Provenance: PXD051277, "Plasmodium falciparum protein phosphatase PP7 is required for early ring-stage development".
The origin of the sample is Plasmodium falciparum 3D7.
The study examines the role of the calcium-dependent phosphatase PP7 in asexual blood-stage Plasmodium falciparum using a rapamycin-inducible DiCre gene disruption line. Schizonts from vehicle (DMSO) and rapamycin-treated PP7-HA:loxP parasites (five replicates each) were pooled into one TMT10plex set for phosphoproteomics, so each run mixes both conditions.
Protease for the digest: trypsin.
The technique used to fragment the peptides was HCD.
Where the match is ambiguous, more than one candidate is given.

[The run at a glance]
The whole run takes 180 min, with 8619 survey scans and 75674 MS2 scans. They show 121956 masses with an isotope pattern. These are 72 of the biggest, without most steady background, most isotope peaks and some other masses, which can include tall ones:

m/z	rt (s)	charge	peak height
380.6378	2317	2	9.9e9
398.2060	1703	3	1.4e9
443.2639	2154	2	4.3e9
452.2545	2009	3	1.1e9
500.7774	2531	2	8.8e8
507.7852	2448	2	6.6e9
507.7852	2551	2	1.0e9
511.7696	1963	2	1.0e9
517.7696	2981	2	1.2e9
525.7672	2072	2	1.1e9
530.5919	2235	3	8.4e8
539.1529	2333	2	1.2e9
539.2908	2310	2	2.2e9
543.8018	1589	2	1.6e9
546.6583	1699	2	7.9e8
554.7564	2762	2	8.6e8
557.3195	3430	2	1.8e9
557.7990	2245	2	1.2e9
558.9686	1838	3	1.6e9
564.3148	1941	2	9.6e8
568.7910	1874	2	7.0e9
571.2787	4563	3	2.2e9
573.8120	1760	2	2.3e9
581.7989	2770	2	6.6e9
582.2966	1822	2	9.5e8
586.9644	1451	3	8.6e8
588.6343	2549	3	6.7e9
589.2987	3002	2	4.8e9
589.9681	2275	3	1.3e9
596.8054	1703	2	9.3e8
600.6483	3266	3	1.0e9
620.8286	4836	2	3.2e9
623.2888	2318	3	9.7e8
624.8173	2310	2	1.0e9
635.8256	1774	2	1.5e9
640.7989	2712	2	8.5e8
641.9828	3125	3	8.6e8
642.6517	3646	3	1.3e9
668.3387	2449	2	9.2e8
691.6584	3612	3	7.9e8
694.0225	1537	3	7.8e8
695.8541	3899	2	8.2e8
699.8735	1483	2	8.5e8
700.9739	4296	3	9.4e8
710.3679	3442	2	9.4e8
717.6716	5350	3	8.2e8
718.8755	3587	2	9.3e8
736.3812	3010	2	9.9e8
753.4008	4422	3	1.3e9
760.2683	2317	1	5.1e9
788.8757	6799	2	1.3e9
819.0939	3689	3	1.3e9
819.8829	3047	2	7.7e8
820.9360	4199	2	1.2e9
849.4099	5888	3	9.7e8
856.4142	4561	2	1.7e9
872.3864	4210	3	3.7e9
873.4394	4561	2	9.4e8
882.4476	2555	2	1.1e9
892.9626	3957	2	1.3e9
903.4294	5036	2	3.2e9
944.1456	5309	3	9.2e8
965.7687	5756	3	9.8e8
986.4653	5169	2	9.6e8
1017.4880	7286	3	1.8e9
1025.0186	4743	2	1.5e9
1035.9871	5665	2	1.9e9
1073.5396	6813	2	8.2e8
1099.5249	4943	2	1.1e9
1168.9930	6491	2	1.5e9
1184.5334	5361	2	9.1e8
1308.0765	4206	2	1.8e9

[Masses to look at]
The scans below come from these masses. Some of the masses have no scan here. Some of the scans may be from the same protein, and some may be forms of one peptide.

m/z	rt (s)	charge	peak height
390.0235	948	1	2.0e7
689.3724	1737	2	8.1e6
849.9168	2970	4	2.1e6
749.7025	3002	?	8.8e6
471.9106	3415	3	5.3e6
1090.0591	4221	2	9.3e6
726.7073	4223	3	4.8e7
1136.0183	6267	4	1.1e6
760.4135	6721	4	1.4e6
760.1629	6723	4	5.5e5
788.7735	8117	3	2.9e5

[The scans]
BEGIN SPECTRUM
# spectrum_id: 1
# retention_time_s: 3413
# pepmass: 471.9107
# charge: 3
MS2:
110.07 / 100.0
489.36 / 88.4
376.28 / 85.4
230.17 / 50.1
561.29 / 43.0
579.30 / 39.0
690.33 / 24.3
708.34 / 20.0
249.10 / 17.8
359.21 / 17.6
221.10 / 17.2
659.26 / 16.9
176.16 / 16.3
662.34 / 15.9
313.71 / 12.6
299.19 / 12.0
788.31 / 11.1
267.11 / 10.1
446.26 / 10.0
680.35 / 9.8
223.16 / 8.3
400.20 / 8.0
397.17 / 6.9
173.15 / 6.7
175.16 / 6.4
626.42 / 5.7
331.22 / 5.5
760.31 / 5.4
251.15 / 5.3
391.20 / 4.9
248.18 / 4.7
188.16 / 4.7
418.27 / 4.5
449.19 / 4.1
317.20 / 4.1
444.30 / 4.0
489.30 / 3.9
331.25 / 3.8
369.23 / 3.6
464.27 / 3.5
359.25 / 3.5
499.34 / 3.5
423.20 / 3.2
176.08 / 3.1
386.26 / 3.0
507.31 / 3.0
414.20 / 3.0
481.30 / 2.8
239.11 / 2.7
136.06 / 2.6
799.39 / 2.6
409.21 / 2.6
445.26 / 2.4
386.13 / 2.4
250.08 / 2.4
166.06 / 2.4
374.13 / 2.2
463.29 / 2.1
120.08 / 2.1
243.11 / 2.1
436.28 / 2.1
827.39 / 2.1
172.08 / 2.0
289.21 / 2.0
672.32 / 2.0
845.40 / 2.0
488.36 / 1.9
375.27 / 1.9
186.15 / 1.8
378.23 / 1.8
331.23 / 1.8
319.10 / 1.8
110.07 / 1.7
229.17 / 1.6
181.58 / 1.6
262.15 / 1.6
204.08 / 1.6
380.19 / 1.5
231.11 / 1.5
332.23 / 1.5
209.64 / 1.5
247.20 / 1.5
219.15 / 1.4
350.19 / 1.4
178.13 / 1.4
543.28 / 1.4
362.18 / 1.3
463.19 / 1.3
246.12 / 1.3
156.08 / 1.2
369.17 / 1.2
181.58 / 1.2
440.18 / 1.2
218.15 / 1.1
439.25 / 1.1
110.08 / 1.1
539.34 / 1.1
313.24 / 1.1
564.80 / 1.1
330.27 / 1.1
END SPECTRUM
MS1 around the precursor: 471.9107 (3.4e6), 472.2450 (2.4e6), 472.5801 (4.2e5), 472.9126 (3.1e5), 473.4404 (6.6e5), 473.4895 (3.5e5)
Rank 1: [+229.1629]-S[+79.9663]FDEHLK[+229.1629] (very strong)
Matched peaks:
110.07 → Imm-H
489.36 → y2
376.28 → y1
230.17 → cleaved tag
561.29 → b3-H3PO4
690.33 → b4-H3PO4
249.10 → int EH-H2O
659.26 → b3
313.71 → y3 2+
788.31 → b4
267.11 → int EH
446.26 → b2-H3PO4
223.16 → int HL-CO
397.17 → b1
626.42 → y3
760.31 → a4
251.15 → int HL
369.23 → y4-H2O 2+
359.25 → y1-NH3
414.20 → b5-H3PO4 2+
239.11 → int EH-CO
120.08 → Imm-F
827.39 → b5-H3PO4
378.23 → y4 2+
380.19 → int EHL
362.18 → int EHL-H2O
463.19 → b5 2+
369.17 → a1
439.25 → precursor-H3PO4 3+

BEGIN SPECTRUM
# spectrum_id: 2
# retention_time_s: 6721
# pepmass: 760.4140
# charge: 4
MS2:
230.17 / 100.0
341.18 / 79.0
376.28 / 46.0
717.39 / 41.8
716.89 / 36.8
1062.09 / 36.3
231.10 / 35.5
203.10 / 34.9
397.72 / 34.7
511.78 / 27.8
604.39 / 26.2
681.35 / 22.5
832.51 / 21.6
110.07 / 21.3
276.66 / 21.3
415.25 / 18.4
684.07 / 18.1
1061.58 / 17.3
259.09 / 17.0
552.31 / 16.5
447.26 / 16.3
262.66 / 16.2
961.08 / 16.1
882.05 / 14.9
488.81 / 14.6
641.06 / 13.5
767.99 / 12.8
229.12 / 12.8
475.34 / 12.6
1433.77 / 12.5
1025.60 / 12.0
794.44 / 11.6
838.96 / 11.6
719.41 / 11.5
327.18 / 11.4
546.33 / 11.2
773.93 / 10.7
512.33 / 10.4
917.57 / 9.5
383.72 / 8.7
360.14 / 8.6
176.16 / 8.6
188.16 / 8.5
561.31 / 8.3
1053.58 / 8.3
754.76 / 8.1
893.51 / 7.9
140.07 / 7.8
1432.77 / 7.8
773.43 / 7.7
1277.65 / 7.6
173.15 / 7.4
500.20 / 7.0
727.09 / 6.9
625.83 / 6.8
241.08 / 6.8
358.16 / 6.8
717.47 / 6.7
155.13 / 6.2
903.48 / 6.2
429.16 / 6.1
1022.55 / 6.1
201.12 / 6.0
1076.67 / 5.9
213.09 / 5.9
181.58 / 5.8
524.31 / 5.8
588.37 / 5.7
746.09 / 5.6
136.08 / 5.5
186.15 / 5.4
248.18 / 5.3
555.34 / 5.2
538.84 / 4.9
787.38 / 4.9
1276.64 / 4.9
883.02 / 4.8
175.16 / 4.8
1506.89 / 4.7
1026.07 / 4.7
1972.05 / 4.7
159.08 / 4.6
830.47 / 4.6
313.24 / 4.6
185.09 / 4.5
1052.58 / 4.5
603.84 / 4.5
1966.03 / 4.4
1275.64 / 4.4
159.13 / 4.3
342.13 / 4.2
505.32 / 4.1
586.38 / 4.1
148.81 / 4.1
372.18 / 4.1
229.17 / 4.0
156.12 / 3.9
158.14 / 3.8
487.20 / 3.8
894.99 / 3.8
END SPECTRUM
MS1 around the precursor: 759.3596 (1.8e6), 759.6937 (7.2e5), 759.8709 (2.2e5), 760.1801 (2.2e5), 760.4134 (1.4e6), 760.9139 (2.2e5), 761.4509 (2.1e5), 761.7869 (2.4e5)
Rank 1: [+229.1629]-GQHEIVEVEEILPEDDK[+229.1629]NEK[+229.1629] picked at isotope +1 (very strong)
Matched peaks:
230.17 → cleaved tag
341.18 → b4 2+
376.28 → y1
717.39 → y8 2+ isotope
716.89 → y8 2+
397.72 → b5 2+
511.78 → b7 2+
681.35 → b4
110.07 → Imm-H
276.66 → b3 2+
415.25 → b2
552.31 → b3
447.26 → b6 2+
488.81 → y4 2+
1433.77 → y8 isotope
794.44 → b5
546.33 → y5 2+
773.93 → y9 2+ isotope
561.31 → b8 2+
893.51 → b6
1432.77 → y8
773.43 → y9 2+
625.83 → b9 2+
358.16 → int EVE
1022.55 → b7
524.31 → a3
603.84 → y6 2+
342.13 → int PED
505.32 → y2
372.18 → int EEI
487.20 → int EVEE

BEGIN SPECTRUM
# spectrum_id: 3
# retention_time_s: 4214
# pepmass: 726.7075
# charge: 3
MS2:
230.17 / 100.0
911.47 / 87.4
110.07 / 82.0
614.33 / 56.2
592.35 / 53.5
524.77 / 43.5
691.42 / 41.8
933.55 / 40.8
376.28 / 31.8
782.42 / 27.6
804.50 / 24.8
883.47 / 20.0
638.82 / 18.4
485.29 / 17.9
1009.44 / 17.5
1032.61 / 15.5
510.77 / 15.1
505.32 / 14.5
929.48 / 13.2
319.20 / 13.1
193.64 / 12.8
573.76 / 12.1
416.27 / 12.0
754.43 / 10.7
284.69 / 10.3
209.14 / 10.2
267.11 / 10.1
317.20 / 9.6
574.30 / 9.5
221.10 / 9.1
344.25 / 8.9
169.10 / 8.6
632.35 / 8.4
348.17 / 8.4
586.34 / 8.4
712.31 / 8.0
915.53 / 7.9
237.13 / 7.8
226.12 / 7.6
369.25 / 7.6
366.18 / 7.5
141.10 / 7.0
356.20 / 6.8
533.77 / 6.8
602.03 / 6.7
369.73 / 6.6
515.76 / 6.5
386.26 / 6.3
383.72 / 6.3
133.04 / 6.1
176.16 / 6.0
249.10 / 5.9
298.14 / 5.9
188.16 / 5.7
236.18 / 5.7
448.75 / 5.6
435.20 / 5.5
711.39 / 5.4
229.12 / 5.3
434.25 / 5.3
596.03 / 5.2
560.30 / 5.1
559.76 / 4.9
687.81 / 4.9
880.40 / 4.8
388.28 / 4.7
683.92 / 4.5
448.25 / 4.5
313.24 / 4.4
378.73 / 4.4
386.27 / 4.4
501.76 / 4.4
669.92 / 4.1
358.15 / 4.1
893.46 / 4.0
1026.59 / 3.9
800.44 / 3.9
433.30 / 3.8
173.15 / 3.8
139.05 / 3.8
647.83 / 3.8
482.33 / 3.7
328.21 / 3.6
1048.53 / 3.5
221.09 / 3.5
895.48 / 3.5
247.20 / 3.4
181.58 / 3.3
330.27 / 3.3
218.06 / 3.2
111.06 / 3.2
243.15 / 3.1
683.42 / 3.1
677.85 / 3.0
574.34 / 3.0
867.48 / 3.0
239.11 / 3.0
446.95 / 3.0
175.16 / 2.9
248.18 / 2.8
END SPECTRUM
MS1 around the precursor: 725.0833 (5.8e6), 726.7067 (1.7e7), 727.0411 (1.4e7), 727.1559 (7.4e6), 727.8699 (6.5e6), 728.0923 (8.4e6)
Rank 1: [+229.1629]-SVS[+79.9663]EPAEHVEIVSEK[+229.1629] (very strong)
Matched peaks:
230.17 → cleaved tag
911.47 → b7-H3PO4
110.07 → Imm-H
614.33 → b4-H3PO4
592.35 → y3
524.77 → b8-H3PO4 2+
691.42 → y4
933.55 → y6
376.28 → y1
782.42 → b6-H3PO4
804.50 → y5
638.82 → b10-H3PO4 2+
485.29 → b3-H3PO4
1009.44 → b7
1032.61 → y7
505.32 → y2
573.76 → b8 2+
416.27 → b2
209.14 → int HV-CO
267.11 → int EH
317.20 → b1
574.30 → b9-H3PO4 2+
169.10 → int PA
348.17 → int EHV-H2O
712.31 → b4
915.53 → y6-H2O
237.13 → int HV
366.18 → int EHV
141.10 → int PA-CO
249.10 → int EH-H2O
298.14 → int EPA
435.20 → int PAEH
711.39 → b5-H3PO4
229.12 → int VE
687.81 → b10 2+
880.40 → b6
388.28 → a2
1048.53 → b8-H3PO4
574.34 → y3-H2O
239.11 → int EH-CO

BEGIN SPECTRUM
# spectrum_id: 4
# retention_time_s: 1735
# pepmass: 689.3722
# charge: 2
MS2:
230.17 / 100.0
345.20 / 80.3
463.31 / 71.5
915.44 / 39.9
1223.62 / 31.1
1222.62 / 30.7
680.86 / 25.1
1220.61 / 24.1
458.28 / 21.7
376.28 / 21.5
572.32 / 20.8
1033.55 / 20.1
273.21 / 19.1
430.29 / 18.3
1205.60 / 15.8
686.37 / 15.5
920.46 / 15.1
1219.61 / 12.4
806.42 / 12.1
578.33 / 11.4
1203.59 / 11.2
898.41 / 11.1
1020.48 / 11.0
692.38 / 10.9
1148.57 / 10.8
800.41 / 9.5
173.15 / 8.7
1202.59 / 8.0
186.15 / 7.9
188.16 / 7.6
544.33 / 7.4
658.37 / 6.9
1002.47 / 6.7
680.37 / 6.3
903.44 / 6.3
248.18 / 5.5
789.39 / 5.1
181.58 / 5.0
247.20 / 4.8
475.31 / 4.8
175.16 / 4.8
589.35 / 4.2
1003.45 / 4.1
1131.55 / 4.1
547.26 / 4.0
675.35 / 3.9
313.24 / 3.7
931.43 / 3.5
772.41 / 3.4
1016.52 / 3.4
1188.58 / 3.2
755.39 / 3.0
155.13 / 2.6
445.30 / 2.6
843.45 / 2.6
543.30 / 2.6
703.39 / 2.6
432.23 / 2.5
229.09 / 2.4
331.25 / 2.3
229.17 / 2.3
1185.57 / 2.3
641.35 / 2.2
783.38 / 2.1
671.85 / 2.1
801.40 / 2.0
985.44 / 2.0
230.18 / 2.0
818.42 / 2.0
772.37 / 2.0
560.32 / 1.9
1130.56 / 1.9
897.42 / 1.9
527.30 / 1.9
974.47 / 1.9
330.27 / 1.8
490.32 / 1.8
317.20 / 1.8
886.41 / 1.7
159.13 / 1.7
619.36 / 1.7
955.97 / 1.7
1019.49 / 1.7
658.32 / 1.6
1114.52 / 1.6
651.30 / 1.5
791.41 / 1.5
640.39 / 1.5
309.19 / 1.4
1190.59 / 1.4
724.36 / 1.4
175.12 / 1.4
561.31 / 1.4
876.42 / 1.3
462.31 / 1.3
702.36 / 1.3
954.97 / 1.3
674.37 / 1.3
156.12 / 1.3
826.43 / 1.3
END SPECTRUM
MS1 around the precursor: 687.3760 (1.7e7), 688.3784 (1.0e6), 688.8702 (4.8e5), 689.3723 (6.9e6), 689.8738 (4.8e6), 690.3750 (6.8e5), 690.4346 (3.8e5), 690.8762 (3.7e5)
Rank 1: [+229.1629]-DLNNNDSK[+229.1629] (very strong)
Matched peaks:
230.17 → cleaved tag
345.20 → b1
463.31 → y2
915.44 → b6
680.86 → precursor-NH3 2+
458.28 → b2
376.28 → y1
572.32 → b3
1033.55 → y7
430.29 → a2
686.37 → b4
920.46 → y6
806.42 → y5
578.33 → y3
898.41 → b6-NH3
692.38 → y4
800.41 → b5
544.33 → a3
658.37 → a4
1002.47 → b7
680.37 → precursor-H2O 2+
903.44 → y6-NH3
789.39 → y5-NH3
675.35 → y4-NH3
772.41 → a5
1016.52 → y7-NH3
445.30 → y2-H2O
229.09 → int NN
783.38 → b5-NH3
985.44 → b7-NH3
560.32 → y3-H2O
897.42 → b6-H2O
974.47 → a7
317.20 → a1
561.31 → y3-NH3
674.37 → y4-H2O

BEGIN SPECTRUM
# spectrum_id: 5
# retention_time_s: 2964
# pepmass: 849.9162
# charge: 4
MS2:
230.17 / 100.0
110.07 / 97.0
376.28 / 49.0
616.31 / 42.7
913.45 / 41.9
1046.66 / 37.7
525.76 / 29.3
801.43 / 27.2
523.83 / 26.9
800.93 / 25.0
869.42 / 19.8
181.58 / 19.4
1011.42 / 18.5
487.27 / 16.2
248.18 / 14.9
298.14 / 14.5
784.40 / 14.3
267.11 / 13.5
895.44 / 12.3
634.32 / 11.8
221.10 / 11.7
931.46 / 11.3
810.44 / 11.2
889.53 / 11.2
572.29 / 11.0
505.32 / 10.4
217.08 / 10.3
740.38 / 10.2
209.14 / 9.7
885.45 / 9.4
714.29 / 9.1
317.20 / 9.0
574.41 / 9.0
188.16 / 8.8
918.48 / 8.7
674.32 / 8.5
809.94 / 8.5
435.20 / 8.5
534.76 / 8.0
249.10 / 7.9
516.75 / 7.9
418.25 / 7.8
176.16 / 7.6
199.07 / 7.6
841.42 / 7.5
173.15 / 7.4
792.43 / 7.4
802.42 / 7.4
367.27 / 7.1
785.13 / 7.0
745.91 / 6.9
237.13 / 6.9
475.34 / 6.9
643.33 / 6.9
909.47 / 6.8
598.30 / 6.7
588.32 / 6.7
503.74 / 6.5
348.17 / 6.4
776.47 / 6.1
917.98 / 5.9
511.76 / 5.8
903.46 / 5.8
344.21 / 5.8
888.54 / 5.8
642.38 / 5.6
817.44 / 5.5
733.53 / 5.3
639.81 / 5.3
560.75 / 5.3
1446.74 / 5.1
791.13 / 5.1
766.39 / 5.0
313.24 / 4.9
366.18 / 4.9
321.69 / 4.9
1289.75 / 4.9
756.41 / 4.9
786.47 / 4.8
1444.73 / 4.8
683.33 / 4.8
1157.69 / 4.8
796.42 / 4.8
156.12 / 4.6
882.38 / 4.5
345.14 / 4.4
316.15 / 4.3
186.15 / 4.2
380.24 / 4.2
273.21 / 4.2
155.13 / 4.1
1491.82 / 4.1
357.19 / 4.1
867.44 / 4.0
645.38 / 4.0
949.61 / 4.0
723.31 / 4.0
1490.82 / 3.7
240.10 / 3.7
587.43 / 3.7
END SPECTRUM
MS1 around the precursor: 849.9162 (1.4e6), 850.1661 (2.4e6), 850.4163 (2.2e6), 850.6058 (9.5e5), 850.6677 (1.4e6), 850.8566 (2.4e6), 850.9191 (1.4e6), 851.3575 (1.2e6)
Rank 1: [+229.1629]-STS[+79.9663]EPAEHVESVSEQSNNEPSEK[+229.1629]K[+229.1629] (strong)
Matched peaks:
230.17 → cleaved tag
110.07 → Imm-H
376.28 → y1
616.31 → b4-H3PO4
913.45 → b7-H3PO4
1046.66 → y5
525.76 → b8-H3PO4 2+
801.43 → y10-NH3 2+
523.83 → y5 2+
800.93 → y10-H2O 2+
1011.42 → b7
487.27 → b3-H3PO4
298.14 → int EPA
784.40 → b6-H3PO4
267.11 → int EH
810.44 → y10 2+ isotope
217.08 → int ES
209.14 → int HV-CO
714.29 → b4
317.20 → b1
918.48 → y12 2+ isotope
809.94 → y10 2+
435.20 → int PAEH
249.10 → int EH-H2O
418.25 → b2
199.07 → int ES-H2O
367.27 → y2 2+
745.91 → y9 2+
237.13 → int HV
909.47 → y12-NH3 2+
348.17 → int EHV-H2O
917.98 → y12 2+
733.53 → y2
639.81 → b10-H3PO4 2+
366.18 → int EHV
1289.75 → y7
683.33 → b11-H3PO4 2+
1157.69 → y6-H2O
882.38 → b6
345.14 → int SEQ
316.15 → int VES
1491.82 → y9 isotope
645.38 → y7 2+
949.61 → y4
723.31 → b11-H2O 2+
1490.82 → y9

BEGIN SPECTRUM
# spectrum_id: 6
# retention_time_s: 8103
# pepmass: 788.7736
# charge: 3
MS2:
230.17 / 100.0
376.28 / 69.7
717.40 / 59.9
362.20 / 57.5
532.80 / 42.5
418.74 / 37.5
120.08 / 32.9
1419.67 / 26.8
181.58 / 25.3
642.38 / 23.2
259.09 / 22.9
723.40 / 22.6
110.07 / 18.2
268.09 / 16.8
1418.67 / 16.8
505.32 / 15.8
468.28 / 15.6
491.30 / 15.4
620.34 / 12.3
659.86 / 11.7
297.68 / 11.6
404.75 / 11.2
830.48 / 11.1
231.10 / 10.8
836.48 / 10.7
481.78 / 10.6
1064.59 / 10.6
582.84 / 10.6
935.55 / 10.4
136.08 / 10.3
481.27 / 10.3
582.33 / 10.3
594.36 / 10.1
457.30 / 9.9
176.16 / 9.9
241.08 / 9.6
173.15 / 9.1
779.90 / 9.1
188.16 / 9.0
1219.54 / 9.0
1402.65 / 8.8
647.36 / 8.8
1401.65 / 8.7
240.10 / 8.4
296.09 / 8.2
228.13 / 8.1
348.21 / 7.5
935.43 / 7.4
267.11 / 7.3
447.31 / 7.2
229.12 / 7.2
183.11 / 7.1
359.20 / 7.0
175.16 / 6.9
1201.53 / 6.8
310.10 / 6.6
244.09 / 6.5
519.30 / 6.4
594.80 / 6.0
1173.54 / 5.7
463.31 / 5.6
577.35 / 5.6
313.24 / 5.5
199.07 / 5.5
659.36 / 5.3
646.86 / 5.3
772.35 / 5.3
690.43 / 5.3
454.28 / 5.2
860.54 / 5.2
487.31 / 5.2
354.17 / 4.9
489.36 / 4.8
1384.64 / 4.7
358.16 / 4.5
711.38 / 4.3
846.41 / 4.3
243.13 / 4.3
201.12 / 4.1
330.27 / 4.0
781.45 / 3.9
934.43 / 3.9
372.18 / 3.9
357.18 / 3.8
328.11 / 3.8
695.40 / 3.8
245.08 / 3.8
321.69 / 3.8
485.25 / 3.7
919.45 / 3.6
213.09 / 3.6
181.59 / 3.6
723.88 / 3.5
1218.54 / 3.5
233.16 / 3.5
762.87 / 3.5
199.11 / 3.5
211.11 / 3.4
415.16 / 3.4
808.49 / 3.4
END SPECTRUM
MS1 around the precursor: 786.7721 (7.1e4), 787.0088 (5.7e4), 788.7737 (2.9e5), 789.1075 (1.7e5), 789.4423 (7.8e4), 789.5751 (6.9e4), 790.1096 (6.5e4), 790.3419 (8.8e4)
Rank 1: [+229.1629]-VQHEIVEVEEILPEDK[+229.1629] (very strong)
Matched peaks:
230.17 → cleaved tag
376.28 → y1
717.40 → y4
362.20 → b4 2+
532.80 → b7 2+
418.74 → b5 2+
723.40 → b4
110.07 → Imm-H
468.28 → b6 2+
491.30 → y2
620.34 → y3
297.68 → b3 2+
830.48 → y5
836.48 → b5
1064.59 → b7
582.84 → b8 2+ isotope
935.55 → b6
582.33 → b8 2+
594.36 → b3
457.30 → b2
359.20 → y4 2+
646.86 → b9 2+
354.17 → int EEI-H2O
358.16 → int EVE
711.38 → b10 2+
372.18 → int EEI
695.40 → a4
808.49 → a5

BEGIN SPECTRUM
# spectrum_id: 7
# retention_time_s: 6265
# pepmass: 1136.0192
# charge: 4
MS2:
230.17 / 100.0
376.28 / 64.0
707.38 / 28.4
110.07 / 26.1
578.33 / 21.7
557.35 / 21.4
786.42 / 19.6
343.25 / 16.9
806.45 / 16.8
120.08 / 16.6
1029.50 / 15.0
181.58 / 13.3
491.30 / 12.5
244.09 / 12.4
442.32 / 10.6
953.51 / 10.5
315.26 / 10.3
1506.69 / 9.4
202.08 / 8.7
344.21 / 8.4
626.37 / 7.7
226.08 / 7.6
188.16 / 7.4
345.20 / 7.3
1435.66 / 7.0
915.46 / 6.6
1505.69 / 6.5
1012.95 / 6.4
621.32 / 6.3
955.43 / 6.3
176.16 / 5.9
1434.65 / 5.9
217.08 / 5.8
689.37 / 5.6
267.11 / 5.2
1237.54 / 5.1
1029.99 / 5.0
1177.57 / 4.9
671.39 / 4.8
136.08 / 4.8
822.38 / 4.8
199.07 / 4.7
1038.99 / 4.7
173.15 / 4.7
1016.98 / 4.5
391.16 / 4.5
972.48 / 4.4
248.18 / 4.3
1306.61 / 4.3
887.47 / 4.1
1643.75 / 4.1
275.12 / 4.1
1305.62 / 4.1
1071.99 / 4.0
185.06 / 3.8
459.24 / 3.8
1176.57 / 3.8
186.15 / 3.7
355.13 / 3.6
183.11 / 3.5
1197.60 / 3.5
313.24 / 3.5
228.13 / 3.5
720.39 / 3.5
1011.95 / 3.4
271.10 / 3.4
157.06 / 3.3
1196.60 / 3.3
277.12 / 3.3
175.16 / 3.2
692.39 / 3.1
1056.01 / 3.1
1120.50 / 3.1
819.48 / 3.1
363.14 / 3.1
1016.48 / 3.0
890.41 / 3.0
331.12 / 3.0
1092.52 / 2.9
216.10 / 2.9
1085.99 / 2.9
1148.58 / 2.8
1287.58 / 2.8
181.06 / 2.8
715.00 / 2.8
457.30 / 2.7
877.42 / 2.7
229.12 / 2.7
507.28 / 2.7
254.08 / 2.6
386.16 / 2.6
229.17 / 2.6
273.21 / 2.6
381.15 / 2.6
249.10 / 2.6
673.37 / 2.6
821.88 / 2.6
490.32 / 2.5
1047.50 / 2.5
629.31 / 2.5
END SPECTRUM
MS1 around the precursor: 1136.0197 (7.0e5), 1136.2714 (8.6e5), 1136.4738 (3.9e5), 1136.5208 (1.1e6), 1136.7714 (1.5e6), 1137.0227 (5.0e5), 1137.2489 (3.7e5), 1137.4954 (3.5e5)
Rank 1: [+229.1629]-LVDNDEGGFEEAHHENFSSEVSNSELNENEFVESDK[+229.1629] (very strong)
Matched peaks:
230.17 → cleaved tag
376.28 → y1
707.38 → y4
110.07 → Imm-H
578.33 → y3
557.35 → b3
786.42 → b5
343.25 → b1
806.45 → y5
120.08 → Imm-F
1029.50 → b8
491.30 → y2
244.09 → int EN
442.32 → b2
953.51 → y6
315.26 → a1
1506.69 → b12 isotope
202.08 → int SN
226.08 → int EN-H2O
1435.66 → b11 isotope
915.46 → b6
1505.69 → b12
1434.65 → b11
217.08 → int SE
689.37 → y4-H2O
267.11 → int HE
1177.57 → b9 isotope
671.39 → b4
822.38 → b13 2+ isotope
199.07 → int SE-H2O
391.16 → int ENF
972.48 → b7
1306.61 → b10 isotope
887.47 → a6
275.12 → int HH
1305.62 → b10
1176.57 → b9
1197.60 → y8 isotope
228.13 → int LN
1011.95 → b16 2+
1196.60 → y8
277.12 → int FE
1120.50 → b18-NH3 2+
363.14 → int HEN-H2O
890.41 → b14 2+
331.12 → int NSE
216.10 → int EN-CO
1148.58 → a9
229.12 → int EV
381.15 → int HEN
249.10 → int HE-H2O
821.88 → b13 2+

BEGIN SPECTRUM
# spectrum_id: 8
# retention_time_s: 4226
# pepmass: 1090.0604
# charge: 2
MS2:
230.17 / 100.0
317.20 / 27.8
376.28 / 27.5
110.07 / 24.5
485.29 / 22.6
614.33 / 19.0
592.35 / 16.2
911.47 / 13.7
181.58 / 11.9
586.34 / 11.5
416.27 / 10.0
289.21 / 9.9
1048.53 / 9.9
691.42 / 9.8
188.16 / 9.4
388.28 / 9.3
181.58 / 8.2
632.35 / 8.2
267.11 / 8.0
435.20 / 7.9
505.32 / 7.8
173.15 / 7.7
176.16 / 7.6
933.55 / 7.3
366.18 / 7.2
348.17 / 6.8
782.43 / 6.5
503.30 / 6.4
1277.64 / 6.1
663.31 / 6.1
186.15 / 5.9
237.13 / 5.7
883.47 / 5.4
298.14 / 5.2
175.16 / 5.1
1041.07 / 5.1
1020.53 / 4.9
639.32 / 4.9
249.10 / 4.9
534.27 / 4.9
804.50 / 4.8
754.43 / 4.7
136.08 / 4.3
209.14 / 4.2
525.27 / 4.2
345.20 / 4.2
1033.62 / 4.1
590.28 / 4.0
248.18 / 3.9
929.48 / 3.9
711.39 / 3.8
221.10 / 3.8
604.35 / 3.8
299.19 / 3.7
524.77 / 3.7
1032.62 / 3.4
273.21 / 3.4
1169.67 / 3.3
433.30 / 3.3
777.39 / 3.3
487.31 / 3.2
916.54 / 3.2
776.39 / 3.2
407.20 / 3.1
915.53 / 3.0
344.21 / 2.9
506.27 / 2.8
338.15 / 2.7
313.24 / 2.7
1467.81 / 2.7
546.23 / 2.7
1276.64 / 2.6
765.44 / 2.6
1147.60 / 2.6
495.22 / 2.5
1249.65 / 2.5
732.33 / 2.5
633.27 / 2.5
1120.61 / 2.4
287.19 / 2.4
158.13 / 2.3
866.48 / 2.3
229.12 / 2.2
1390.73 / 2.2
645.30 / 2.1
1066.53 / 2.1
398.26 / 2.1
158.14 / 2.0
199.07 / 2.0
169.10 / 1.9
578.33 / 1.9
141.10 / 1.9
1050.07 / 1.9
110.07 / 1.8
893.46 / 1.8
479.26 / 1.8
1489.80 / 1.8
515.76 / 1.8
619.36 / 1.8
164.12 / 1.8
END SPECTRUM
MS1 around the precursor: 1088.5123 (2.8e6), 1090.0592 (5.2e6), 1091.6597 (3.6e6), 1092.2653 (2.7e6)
Rank 1: [+229.1629]-SVS[+79.9663]EPAEHVEIVSEK[+229.1629] picked at isotope +1 (very strong)
Matched peaks:
230.17 → cleaved tag
317.20 → b1
376.28 → y1
110.07 → Imm-H
485.29 → b3-H3PO4
614.33 → b4-H3PO4
592.35 → y3
911.47 → b7-H3PO4
416.27 → b2
289.21 → a1
1048.53 → b8-H3PO4
691.42 → y4
388.28 → a2
435.20 → int PAEH
505.32 → y2
933.55 → y6
366.18 → int EHV
348.17 → int EHV-H2O
782.43 → b6-H3PO4
1277.64 → b10-H3PO4 isotope
663.31 → int PAEHVE
298.14 → int EPA
534.27 → int PAEHV
804.50 → y5
525.27 → b8-H3PO4 2+ isotope
1033.62 → y7 isotope
711.39 → b5-H3PO4
524.77 → b8-H3PO4 2+
1032.62 → y7
1169.67 → y8
487.31 → y2-H2O
916.54 → y6-H2O isotope
915.53 → y6-H2O
338.15 → int AEH
1276.64 → b10-H3PO4
1147.60 → b9-H3PO4
495.22 → int EHVE
398.26 → b2-H2O
479.26 → int HVEI

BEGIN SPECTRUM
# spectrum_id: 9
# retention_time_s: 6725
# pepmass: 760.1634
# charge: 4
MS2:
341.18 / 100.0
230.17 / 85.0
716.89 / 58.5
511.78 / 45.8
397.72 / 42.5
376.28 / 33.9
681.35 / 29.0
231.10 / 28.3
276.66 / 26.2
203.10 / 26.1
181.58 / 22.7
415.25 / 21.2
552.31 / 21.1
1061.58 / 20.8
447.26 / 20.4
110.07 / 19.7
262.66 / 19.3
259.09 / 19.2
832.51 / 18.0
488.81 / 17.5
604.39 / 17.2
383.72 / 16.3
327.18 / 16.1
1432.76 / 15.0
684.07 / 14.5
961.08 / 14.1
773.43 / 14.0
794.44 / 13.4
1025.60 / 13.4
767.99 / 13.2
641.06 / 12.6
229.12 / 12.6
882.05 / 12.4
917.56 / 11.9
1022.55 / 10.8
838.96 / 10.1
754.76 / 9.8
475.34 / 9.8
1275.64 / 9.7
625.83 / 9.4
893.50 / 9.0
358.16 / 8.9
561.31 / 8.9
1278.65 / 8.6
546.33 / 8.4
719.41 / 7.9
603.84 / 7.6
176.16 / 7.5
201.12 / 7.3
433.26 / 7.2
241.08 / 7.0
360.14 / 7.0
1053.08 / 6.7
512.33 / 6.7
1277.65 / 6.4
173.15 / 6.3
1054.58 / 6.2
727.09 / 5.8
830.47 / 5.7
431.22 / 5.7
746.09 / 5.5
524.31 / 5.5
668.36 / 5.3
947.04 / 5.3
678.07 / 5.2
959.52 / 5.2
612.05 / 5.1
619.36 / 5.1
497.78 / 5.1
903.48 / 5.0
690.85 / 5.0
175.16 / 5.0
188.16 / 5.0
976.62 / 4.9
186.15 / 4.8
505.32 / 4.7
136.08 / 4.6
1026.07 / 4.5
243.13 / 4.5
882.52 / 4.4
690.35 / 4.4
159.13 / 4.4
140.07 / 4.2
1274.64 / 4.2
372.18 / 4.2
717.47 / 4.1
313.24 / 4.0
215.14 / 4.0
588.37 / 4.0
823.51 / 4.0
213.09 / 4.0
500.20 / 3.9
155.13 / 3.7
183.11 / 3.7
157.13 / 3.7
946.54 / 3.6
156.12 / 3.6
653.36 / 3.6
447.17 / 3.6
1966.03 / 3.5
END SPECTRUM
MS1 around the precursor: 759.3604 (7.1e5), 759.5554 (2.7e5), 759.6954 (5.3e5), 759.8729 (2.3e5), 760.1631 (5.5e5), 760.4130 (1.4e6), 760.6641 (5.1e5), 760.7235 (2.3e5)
Rank 1: [+229.1629]-GQHEIVEVEEILPEDDK[+229.1629]NEK[+229.1629] (very strong)
Matched peaks:
341.18 → b4 2+
230.17 → cleaved tag
716.89 → y8 2+
511.78 → b7 2+
397.72 → b5 2+
376.28 → y1
681.35 → b4
231.10 → int EE-CO
276.66 → b3 2+
415.25 → b2
552.31 → b3
447.26 → b6 2+
110.07 → Imm-H
259.09 → int EE
488.81 → y4 2+
1432.76 → y8
773.43 → y9 2+
794.44 → b5
229.12 → int VE
1022.55 → b7
625.83 → b9 2+
893.50 → b6
358.16 → int EVE
561.31 → b8 2+
546.33 → y5 2+
603.84 → y6 2+
201.12 → int VE-CO
241.08 → int EE-H2O
524.31 → a3
668.36 → y7 2+
619.36 → y3
690.85 → b10 2+ isotope
976.62 → y4
505.32 → y2
243.13 → int EI
690.35 → b10 2+
372.18 → int EEI
215.14 → int EI-CO
653.36 → a4

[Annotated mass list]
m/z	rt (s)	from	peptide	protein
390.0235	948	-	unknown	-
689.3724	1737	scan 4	[+229.1629]-DLNNNDSK[+229.1629]	Glutamate-rich protein GLURP (Q8IJ56)
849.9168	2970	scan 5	[+229.1629]-STS[+79.9663]EPAEHVESVSEQSNNEPSEK[+229.1629]K[+229.1629]	Glutamate-rich protein GLURP (Q8IJ56)
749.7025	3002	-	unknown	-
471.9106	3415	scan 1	[+229.1629]-S[+79.9663]FDEHLK[+229.1629]	Glutamate-rich protein GLURP (Q8IJ56)
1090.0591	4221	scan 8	[+229.1629]-SVS[+79.9663]EPAEHVEIVSEK[+229.1629] picked at isotope +1	Glutamate-rich protein GLURP (Q8IJ56)
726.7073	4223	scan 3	[+229.1629]-SVS[+79.9663]EPAEHVEIVSEK[+229.1629]	Glutamate-rich protein GLURP (Q8IJ56)
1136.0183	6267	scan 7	[+229.1629]-LVDNDEGGFEEAHHENFSSEVSNSELNENEFVESDK[+229.1629]	Glutamate-rich protein GLURP (Q8IJ56)
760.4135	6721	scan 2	[+229.1629]-GQHEIVEVEEILPEDDK[+229.1629]NEK[+229.1629] picked at isotope +1	Glutamate-rich protein GLURP (Q8IJ56)
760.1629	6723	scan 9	[+229.1629]-GQHEIVEVEEILPEDDK[+229.1629]NEK[+229.1629]	Glutamate-rich protein GLURP (Q8IJ56)
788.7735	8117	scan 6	[+229.1629]-VQHEIVEVEEILPEDK[+229.1629]	Glutamate-rich protein GLURP (Q8IJ56)

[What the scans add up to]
- Scans 1, 2, 3, 4, 5, 6, 7, 8 and 9: 7 peptides of Glutamate-rich protein GLURP (PF3D7_1035300, Q8IJ56). These scans cover residues 124-131, 255-261, 530-565, 651-665, 681-704, 906-921 and 1020-1039 of its 1233 residues.